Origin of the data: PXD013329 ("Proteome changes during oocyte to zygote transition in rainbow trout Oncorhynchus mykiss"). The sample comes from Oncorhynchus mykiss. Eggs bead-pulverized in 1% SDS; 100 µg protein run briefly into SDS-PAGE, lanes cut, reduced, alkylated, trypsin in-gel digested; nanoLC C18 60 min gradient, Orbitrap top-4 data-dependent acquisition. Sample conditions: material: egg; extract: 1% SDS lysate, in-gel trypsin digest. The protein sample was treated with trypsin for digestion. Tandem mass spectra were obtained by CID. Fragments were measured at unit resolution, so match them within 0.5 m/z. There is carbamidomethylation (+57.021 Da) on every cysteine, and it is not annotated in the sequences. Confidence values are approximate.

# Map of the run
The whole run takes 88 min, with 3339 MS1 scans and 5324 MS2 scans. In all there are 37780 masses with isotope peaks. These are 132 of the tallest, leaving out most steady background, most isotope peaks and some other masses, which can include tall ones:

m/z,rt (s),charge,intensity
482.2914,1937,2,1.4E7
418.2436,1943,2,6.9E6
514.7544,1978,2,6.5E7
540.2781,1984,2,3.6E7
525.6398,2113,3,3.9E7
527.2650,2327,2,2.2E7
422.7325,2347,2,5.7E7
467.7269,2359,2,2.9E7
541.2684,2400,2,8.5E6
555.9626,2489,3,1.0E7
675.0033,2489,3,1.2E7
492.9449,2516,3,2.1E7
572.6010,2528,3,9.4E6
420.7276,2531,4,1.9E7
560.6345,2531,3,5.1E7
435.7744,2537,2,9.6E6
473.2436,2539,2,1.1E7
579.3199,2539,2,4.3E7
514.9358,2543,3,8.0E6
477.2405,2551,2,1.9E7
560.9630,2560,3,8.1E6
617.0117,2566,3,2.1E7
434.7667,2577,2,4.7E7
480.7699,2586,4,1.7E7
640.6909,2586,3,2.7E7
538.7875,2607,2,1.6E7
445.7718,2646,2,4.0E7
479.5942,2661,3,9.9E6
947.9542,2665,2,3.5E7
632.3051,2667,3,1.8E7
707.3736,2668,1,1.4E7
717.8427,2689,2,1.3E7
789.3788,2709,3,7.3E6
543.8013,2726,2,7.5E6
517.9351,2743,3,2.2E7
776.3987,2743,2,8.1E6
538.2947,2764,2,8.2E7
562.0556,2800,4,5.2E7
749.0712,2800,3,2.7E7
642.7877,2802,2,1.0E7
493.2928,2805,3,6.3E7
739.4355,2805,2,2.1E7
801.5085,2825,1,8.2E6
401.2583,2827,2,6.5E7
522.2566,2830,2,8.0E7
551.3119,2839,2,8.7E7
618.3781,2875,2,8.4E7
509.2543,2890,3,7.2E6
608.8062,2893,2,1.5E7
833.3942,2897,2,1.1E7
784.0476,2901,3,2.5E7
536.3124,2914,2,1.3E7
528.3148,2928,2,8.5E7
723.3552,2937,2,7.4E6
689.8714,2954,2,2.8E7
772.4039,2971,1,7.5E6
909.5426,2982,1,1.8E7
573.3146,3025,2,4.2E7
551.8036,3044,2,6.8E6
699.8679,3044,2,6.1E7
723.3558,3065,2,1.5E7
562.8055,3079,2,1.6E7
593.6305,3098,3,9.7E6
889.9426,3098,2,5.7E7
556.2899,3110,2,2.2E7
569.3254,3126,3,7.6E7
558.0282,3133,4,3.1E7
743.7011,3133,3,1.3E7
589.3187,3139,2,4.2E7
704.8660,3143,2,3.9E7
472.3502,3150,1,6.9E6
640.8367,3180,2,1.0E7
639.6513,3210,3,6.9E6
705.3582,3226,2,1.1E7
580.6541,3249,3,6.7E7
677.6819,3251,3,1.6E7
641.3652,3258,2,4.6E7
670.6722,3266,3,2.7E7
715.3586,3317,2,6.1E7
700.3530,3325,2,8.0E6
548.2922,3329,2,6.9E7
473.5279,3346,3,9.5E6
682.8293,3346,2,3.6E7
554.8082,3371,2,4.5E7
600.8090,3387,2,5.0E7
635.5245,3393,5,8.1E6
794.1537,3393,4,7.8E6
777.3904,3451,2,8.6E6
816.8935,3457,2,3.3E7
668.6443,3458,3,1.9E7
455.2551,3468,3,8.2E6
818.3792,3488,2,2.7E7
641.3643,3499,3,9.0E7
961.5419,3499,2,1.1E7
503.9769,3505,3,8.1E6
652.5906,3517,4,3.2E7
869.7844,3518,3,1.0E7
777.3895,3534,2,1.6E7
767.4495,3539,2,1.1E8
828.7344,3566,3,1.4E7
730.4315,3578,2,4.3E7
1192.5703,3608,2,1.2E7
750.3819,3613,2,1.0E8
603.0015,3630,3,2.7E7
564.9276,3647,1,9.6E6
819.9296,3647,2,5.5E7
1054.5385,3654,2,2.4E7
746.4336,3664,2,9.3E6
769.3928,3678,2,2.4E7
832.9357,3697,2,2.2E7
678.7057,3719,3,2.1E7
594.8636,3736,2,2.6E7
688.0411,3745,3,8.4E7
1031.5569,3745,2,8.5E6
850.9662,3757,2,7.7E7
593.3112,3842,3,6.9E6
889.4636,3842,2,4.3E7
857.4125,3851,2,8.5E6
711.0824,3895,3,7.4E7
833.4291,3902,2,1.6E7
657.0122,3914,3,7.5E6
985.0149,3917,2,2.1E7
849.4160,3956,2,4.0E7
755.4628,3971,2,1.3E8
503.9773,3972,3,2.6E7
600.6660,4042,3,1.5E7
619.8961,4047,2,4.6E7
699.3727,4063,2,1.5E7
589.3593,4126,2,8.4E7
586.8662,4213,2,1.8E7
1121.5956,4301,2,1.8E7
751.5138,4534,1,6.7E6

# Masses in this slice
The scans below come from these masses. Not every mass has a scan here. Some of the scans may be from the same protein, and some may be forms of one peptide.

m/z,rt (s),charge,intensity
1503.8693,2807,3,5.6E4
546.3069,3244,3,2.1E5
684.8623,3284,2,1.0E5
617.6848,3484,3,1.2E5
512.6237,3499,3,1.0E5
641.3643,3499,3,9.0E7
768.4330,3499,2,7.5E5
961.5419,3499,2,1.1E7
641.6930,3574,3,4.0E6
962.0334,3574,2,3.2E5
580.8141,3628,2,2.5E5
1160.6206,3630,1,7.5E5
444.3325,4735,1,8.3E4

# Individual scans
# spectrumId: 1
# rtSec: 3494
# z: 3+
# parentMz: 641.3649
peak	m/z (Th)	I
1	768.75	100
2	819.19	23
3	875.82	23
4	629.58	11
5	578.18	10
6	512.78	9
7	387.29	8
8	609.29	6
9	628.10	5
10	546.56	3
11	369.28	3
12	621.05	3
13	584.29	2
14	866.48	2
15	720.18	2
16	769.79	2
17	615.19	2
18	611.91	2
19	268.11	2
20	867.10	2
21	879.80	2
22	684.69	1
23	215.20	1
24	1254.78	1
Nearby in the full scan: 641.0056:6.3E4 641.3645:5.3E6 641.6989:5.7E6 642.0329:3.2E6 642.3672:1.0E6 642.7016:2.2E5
Best hit: ATLTPALPETFHAAQLLK
P(correct): 0.90
Source protein: Vitellogenin (vtg1, Q92093)
Peaks accounted for: 369.28 [b4-H2O]; 387.29 [b4]; 512.78 [y14^3]; 546.56 [y15^3]; 578.18 [y16-H2O^3]; 584.29 [y16^3]; 628.10 [y11^2]; 720.18 [y13^2]; 768.75 [y14^2]; 819.19 [y15^2]; 875.82 [y16^2]; 1254.78 [y11]

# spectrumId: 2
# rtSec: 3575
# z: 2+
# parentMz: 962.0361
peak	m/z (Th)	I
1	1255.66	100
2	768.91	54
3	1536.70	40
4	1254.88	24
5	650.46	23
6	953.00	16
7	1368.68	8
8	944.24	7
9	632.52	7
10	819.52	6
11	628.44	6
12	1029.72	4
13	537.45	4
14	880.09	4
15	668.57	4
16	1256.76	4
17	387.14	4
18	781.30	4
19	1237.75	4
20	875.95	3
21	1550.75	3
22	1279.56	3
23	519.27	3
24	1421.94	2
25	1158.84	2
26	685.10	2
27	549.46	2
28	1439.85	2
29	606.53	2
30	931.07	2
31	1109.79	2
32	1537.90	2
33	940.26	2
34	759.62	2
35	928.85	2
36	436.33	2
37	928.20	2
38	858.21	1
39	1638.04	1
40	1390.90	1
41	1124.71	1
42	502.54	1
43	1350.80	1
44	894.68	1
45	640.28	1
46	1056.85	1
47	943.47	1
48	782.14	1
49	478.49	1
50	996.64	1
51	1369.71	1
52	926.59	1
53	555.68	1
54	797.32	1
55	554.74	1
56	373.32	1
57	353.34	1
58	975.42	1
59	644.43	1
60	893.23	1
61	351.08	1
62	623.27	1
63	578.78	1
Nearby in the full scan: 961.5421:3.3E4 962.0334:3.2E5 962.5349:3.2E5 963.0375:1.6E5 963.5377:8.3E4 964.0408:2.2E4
Relative to scan 1, the neutral mass is about 0.98 Da heavier. The peaks in common include that scan's b4, y11^2, y14^2, y15^2 and y16^2.
Best hit: ATLTPALPETFHAAQ[+0.9840]LLK
P(correct): 0.98
Source protein: Vitellogenin (vtg1, Q92093)
Peaks accounted for: 387.14 [b4]; 537.45 [b6-H2O]; 628.44 [y11^2]; 650.46 [b7-H2O]; 668.57 [b7]; 685.10 [y12^2]; 768.91 [y14^2]; 781.30 [y7]; 782.14 [y7 iso1]; 819.52 [y15^2]; 875.95 [y16^2]; 953.00 [precursor-H2O^2]; 1029.72 [y9]; 1237.75 [y11-H2O]; 1255.66 [y11]; 1256.76 [y11 iso1]; 1279.56 [b12]; 1368.68 [y12]; 1369.71 [y12 iso1]; 1536.70 [y14]; 1537.90 [y14 iso1]; 1550.75 [b15]

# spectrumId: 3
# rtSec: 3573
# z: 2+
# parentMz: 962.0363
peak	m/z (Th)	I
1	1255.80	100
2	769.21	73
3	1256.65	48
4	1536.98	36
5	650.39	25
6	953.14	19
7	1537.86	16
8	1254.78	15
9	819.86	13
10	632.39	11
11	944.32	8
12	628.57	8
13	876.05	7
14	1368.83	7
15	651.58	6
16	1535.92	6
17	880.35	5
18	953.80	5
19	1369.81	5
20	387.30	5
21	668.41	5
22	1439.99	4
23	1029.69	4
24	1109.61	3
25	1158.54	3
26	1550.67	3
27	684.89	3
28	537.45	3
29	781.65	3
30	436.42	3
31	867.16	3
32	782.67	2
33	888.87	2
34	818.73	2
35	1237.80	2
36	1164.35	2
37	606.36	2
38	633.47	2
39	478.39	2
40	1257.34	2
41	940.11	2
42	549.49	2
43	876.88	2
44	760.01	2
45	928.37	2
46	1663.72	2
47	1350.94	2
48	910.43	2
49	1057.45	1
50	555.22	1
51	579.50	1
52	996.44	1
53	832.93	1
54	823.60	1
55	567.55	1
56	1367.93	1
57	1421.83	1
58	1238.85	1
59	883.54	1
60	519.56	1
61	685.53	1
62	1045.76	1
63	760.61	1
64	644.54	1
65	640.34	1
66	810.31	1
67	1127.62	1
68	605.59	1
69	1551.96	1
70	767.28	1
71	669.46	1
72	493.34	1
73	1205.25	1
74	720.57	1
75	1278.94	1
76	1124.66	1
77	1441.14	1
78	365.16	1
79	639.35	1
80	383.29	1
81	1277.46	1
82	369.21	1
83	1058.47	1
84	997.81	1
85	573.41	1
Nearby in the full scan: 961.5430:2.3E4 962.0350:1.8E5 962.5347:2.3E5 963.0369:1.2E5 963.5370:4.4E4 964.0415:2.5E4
The same precursor as scan 2 and at about the same time. Recurring here: that scan's y11, y11^2, y12, y12^2, y14, y14^2, y15^2 and y16^2.
Best hit: ATLTPALPETFHAAQ[+0.9840]LLK
P(correct): 0.98
Source protein: Vitellogenin (vtg1, Q92093)
Peaks accounted for: 387.30 [b4]; 537.45 [b6-H2O]; 628.57 [y11^2]; 650.39 [b7-H2O]; 651.58 [b7-H2O iso1]; 668.41 [b7]; 669.46 [b7 iso1]; 684.89 [y12^2]; 769.21 [y14^2]; 781.65 [y7]; 819.86 [y15^2]; 867.16 [y16-H2O^2]; 876.05 [y16^2]; 953.14 [precursor-H2O^2]; 1029.69 [y9]; 1237.80 [y11-H2O]; 1238.85 [y11-H2O iso1]; 1255.80 [y11]; 1256.65 [y11 iso1]; 1368.83 [y12]; 1369.81 [y12 iso1]; 1439.99 [y13]; 1441.14 [y13 iso1]; 1536.98 [y14]; 1537.86 [y14 iso1]

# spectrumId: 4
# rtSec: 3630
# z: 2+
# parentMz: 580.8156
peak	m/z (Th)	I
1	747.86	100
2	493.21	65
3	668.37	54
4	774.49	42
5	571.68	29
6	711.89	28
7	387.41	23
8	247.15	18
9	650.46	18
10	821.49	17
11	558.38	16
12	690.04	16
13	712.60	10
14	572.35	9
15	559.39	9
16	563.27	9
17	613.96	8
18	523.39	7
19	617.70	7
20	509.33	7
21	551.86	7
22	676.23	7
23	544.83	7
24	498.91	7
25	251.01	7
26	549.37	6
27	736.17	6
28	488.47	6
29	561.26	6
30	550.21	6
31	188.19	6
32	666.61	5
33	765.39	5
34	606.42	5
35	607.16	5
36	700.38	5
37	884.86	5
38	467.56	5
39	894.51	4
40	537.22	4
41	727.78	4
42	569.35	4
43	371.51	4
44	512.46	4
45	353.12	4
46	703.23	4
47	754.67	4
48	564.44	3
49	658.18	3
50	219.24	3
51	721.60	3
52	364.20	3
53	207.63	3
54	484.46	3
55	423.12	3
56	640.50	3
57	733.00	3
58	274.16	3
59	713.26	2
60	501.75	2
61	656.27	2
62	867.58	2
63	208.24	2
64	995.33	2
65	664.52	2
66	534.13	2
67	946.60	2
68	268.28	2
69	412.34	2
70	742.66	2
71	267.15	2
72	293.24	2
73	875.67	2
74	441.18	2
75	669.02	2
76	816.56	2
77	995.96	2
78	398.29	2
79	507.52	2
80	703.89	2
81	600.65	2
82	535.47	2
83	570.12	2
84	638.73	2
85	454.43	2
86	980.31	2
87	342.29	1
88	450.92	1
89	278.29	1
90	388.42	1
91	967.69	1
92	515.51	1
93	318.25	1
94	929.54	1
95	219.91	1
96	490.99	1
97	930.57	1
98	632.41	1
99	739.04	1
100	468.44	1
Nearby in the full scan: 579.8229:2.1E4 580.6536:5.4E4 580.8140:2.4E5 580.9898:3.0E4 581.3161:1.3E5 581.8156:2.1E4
Compared with scan 2, this peptide measures about 762.44 Da lighter. Shared peaks include scan 2's b4 and b7. Shifted by that mass: that scan's y9 to 267.15 (y2 here), y11 to 493.21 (y4 here), y12 to 606.42 (y5 here), y14 to 774.49 (y7 here).
Best hit: ATLTPALPETF
P(correct): 0.99
Source protein: Vitellogenin (vtg1, Q92093)
Peaks accounted for: 267.15 [y2]; 268.28 [b3-H2O]; 387.41 [b4]; 388.42 [b4 iso1]; 493.21 [y4]; 571.68 [precursor-H2O^2]; 606.42 [y5]; 650.46 [b7-H2O]; 668.37 [b7]; 765.39 [b8]; 774.49 [y7]; 894.51 [b9]

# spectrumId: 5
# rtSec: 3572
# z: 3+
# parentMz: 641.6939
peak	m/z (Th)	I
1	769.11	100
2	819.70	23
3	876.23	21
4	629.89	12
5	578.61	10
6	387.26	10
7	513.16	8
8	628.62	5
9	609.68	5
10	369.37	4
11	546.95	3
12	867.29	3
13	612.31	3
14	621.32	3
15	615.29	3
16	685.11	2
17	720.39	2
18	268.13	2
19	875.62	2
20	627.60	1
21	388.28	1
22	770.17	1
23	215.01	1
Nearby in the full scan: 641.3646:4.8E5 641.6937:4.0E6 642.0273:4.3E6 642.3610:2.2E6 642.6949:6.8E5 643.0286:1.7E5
Same neutral mass as scan 3, at another charge and at about the same time. Recurring here: that scan's b4, y11^2, y12^2, y14^2, y15^2 and y16^2.
Best hit: ATLTPALPETFHAAQ[+0.9840]LLK
P(correct): 0.75
Source protein: Vitellogenin (vtg1, Q92093), if the peptide is right
Peaks accounted for: 369.37 [b4-H2O]; 387.26 [b4]; 388.28 [b4 iso1]; 513.16 [y14^3]; 546.95 [y15^3]; 578.61 [y16-H2O^3]; 628.62 [y11^2]; 685.11 [y12^2]; 769.11 [y14^2]; 819.70 [y15^2]; 876.23 [y16^2]

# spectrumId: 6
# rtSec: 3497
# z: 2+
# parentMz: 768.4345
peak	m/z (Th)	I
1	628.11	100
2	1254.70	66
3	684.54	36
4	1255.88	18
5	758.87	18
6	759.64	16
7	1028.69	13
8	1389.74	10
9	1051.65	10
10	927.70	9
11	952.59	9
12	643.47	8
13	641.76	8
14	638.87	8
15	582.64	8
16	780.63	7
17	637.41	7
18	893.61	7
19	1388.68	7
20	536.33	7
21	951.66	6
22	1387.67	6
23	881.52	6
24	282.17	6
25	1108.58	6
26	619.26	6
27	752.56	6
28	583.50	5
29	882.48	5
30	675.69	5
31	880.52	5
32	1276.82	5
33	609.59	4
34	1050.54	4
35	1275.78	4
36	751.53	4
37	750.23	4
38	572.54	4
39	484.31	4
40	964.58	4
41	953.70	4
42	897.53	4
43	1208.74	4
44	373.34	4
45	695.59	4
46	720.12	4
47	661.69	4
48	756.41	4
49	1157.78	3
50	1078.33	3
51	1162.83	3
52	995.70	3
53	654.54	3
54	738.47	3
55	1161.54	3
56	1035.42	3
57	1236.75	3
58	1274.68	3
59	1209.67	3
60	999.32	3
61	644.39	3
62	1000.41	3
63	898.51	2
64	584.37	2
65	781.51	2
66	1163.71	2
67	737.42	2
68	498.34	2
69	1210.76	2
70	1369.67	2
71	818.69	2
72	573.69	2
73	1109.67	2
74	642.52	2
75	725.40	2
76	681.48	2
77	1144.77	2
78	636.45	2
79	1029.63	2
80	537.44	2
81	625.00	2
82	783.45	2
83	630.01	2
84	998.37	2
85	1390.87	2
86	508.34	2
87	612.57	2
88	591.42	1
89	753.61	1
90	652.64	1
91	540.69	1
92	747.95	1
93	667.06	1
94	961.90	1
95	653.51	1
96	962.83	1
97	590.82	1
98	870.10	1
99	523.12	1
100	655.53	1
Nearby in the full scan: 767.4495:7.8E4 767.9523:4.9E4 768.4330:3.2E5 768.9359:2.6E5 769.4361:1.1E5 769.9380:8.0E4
Best hit: PALPETFHAAQLLK
P(correct): 0.99
Source protein: Vitellogenin (vtg1, Q92093)
Peaks accounted for: 282.17 [b3]; 373.34 [y3]; 484.31 [y4-NH3]; 572.54 [y5]; 573.69 [y5 iso1]; 609.59 [b6]; 628.11 [y11^2]; 643.47 [y6]; 644.39 [y6 iso1]; 684.54 [y12^2]; 738.47 [b7-H2O]; 756.41 [b7]; 780.63 [y7]; 781.51 [y7 iso1]; 893.61 [b8]; 927.70 [y8]; 964.58 [b9]; 1028.69 [y9]; 1029.63 [y9 iso1]; 1157.78 [y10]; 1236.75 [y11-H2O]; 1254.70 [y11]; 1255.88 [y11 iso1]; 1276.82 [b12]; 1389.74 [b13]; 1390.87 [b13 iso1]

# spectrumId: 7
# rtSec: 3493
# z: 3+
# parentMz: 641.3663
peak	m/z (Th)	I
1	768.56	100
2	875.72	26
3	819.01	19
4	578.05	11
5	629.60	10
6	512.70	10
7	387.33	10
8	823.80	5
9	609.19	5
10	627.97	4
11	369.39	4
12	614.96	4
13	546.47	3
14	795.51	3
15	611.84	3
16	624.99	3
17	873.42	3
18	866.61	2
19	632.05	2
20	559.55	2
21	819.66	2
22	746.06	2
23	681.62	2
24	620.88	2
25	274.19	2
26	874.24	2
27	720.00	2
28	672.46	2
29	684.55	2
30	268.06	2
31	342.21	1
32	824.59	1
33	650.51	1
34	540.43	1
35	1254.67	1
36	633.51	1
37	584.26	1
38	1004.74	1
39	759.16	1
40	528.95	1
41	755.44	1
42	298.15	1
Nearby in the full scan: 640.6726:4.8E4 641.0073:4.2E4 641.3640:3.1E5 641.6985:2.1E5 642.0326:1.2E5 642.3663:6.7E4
The same precursor as scan 1 and at about the same time. Recurring here: that scan's b4, y11, y11^2, y14^2, y14^3, y15^2, y15^3 and y16^2.
Best hit: ATLTPALPETFHAAQLLK
P(correct): 0.90
Source protein: Vitellogenin (vtg1, Q92093)
Peaks accounted for: 369.39 [b4-H2O]; 387.33 [b4]; 512.70 [y14^3]; 546.47 [y15^3]; 578.05 [y16-H2O^3]; 627.97 [y11^2]; 768.56 [y14^2]; 819.01 [y15^2]; 875.72 [y16^2]; 1254.67 [y11]

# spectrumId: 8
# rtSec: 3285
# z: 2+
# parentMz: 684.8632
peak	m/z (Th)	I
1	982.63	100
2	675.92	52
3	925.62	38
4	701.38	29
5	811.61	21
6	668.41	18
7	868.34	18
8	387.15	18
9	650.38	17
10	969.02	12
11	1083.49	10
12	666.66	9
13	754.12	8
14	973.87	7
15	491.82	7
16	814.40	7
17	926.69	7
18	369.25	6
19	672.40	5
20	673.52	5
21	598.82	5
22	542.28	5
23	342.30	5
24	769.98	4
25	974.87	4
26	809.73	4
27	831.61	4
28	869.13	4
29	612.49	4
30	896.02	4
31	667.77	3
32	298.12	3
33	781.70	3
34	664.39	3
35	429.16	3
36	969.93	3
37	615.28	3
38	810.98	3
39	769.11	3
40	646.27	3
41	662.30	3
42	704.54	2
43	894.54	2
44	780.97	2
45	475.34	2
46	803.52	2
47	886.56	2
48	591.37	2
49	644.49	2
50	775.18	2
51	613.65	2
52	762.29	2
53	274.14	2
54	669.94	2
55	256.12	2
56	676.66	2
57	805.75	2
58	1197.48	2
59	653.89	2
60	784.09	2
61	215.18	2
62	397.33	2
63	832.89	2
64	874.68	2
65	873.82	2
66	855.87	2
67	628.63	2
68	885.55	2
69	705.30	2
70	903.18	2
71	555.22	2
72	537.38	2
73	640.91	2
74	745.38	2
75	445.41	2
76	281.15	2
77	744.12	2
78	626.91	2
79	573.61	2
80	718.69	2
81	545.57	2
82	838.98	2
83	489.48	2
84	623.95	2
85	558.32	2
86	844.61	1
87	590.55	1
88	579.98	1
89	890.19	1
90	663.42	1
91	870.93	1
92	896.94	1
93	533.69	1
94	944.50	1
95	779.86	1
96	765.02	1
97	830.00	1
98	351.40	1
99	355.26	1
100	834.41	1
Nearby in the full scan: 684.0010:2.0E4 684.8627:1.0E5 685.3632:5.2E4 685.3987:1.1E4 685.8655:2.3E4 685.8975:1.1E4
Against scan 4, this peptide measures about 208.10 Da heavier. The peaks in common include that scan's b4, b7 and b9. Shifted by that mass: that scan's y2 to 475.34 (y4 here), y4 to 701.38 (y6 here), y5 to 814.40 (y7 here), y7 to 982.63 (y9 here).
Best hit: ATLTPALPETFHA
P(correct): 0.99
Source protein: Vitellogenin (vtg1, Q92093)
Peaks accounted for: 369.25 [b4-H2O]; 387.15 [b4]; 475.34 [y4]; 491.82 [y9^2]; 542.28 [y10^2]; 598.82 [y11^2]; 650.38 [b7-H2O]; 668.41 [b7]; 675.92 [precursor-H2O^2]; 701.38 [y6]; 814.40 [y7]; 894.54 [b9]; 982.63 [y9]; 1083.49 [y10]

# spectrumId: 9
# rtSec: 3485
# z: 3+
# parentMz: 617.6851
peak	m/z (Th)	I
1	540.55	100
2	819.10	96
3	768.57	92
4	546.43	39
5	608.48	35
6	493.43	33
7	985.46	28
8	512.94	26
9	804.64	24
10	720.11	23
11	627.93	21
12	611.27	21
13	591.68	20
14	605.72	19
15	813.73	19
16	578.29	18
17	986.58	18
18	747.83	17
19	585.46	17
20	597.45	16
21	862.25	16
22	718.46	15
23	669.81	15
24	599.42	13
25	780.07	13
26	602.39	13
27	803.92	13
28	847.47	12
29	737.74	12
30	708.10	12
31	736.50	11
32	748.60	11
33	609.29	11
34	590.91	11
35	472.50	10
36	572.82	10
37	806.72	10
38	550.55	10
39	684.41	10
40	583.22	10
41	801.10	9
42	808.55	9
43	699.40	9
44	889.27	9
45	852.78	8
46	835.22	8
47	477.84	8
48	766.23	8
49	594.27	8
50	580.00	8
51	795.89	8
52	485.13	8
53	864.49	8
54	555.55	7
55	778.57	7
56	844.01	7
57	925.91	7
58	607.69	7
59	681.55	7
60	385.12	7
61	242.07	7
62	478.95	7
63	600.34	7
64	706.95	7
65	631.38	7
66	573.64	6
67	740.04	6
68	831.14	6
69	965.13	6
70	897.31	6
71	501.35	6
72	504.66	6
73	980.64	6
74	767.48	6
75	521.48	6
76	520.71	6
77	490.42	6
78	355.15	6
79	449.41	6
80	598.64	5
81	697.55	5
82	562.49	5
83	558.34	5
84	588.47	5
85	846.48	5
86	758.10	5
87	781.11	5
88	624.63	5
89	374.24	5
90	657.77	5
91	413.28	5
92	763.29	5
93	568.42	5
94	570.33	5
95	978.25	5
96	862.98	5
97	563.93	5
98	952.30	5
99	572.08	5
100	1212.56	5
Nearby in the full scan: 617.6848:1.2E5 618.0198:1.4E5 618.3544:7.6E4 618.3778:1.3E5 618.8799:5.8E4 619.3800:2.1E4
Against scan 1, the neutral mass is about 71.04 Da lighter. Shared peaks include scan 1's y11^2, y13^2, y14^2, y14^3, y15^2 and y15^3.
Best hit: TLTPALPETFHAAQLLK
P(correct): 0.99
Source protein: Vitellogenin (vtg1, Q92093)
Peaks accounted for: 413.28 [b4]; 501.35 [y4]; 512.94 [y14^3]; 540.55 [y15-H2O^3]; 546.43 [y15^3]; 597.45 [b6]; 598.64 [b6 iso1]; 627.93 [y11^2]; 684.41 [y12^2]; 720.11 [y13^2]; 740.04 [b14^2]; 768.57 [y14^2]; 819.10 [y15^2]

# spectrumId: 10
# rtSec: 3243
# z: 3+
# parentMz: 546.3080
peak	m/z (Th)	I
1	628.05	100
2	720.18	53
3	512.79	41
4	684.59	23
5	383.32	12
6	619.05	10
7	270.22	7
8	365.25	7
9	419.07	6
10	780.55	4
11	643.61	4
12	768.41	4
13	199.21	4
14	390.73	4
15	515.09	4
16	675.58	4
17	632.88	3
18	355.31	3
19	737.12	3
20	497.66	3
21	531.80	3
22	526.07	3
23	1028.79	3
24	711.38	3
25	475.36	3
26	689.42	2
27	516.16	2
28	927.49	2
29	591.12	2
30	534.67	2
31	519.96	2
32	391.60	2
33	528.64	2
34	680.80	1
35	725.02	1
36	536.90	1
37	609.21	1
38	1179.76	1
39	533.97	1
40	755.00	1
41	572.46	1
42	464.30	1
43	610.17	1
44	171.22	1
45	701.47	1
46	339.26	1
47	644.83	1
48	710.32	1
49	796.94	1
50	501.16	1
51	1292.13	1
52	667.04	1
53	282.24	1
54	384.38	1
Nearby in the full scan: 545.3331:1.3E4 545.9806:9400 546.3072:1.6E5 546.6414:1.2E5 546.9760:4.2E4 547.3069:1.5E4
Against scan 6, this peptide measures about 101.05 Da heavier. The peaks in common include scan 6's y6, y7, y8, y9, y11^2 and y12^2. Shifted by that mass: scan 6's b3 to 383.32 (b4 here).
Best hit: TPALPETFHAAQLLK
P(correct): 0.99
Source protein: Vitellogenin (vtg1, Q92093)
Peaks accounted for: 199.21 [b2]; 270.22 [b3]; 365.25 [b4-H2O]; 383.32 [b4]; 384.38 [b4 iso1]; 390.73 [y7^2]; 419.07 [y11^3]; 512.79 [y14^3]; 515.09 [y9^2]; 619.05 [y11-H2O^2]; 628.05 [y11^2]; 632.88 [b12^2]; 643.61 [y6]; 675.58 [y12-H2O^2]; 684.59 [y12^2]; 689.42 [b13^2]; 720.18 [y13^2]; 737.12 [b14-H2O^2]; 768.41 [y14^2]; 780.55 [y7]; 927.49 [y8]; 1028.79 [y9]

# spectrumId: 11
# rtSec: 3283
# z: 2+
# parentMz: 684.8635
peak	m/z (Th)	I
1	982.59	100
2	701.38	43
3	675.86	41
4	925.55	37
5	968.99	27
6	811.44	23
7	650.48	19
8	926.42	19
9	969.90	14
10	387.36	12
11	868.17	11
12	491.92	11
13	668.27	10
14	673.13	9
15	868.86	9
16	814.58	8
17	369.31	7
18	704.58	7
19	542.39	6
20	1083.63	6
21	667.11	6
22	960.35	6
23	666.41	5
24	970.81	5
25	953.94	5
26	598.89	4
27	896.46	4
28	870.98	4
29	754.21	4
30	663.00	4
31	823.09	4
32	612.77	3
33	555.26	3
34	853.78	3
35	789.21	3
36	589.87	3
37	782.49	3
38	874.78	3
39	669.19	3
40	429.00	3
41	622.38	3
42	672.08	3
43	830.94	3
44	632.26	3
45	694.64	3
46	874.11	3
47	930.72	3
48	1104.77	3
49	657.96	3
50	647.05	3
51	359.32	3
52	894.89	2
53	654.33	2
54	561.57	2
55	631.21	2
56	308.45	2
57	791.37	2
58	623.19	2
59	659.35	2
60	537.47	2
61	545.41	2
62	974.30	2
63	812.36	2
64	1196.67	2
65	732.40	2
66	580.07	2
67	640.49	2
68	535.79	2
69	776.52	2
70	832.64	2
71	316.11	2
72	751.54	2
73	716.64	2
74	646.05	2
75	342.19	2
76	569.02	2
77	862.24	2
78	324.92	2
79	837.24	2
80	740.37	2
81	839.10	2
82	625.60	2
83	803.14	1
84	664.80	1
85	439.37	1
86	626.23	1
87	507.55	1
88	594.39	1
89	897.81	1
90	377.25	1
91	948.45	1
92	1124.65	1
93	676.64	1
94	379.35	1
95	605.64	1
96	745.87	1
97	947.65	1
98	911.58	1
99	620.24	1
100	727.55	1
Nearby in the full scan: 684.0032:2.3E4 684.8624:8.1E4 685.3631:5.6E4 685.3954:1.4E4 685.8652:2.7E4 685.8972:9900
Same precursor as scan 8 and at about the same time. The peaks in common include that scan's b4, y6, y7, y9, y9^2, y10, y10^2 and y11^2.
Best hit: ATLTPALPETFHA
P(correct): 0.99
Source protein: Vitellogenin (vtg1, Q92093)
Peaks accounted for: 359.32 [a4]; 369.31 [b4-H2O]; 387.36 [b4]; 491.92 [y9^2]; 537.47 [b6-H2O]; 542.39 [y10^2]; 598.89 [y11^2]; 650.48 [b7-H2O]; 675.86 [precursor-H2O^2]; 701.38 [y6]; 814.58 [y7]; 982.59 [y9]; 1083.63 [y10]; 1196.67 [y11]

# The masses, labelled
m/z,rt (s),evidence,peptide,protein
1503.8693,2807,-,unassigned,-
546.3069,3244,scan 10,TPALPETFHAAQLLK,vtg1
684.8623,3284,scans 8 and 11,ATLTPALPETFHA,vtg1
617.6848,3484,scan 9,TLTPALPETFHAAQLLK,vtg1
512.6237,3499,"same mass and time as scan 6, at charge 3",PALPETFHAAQLLK,vtg1
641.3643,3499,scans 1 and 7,ATLTPALPETFHAAQLLK,vtg1
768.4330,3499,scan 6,PALPETFHAAQLLK,vtg1
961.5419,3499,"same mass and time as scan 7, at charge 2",ATLTPALPETFHAAQLLK,vtg1
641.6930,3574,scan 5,ATLTPALPETFHAAQ[+0.9840]LLK (uncertain),"vtg1, if the peptide is right"
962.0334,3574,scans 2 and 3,ATLTPALPETFHAAQ[+0.9840]LLK,vtg1
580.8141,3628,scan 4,ATLTPALPETF,vtg1
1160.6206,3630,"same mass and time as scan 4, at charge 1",ATLTPALPETF,vtg1
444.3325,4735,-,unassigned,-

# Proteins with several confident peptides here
- Scans 1, 2, 3, 4, 6, 7, 8, 9, 10 and 11: 6 peptides of Vitellogenin (vtg1, Q92093). These scans cover residues 818-835 of its 1659 residues. Scan 5 may belong here too.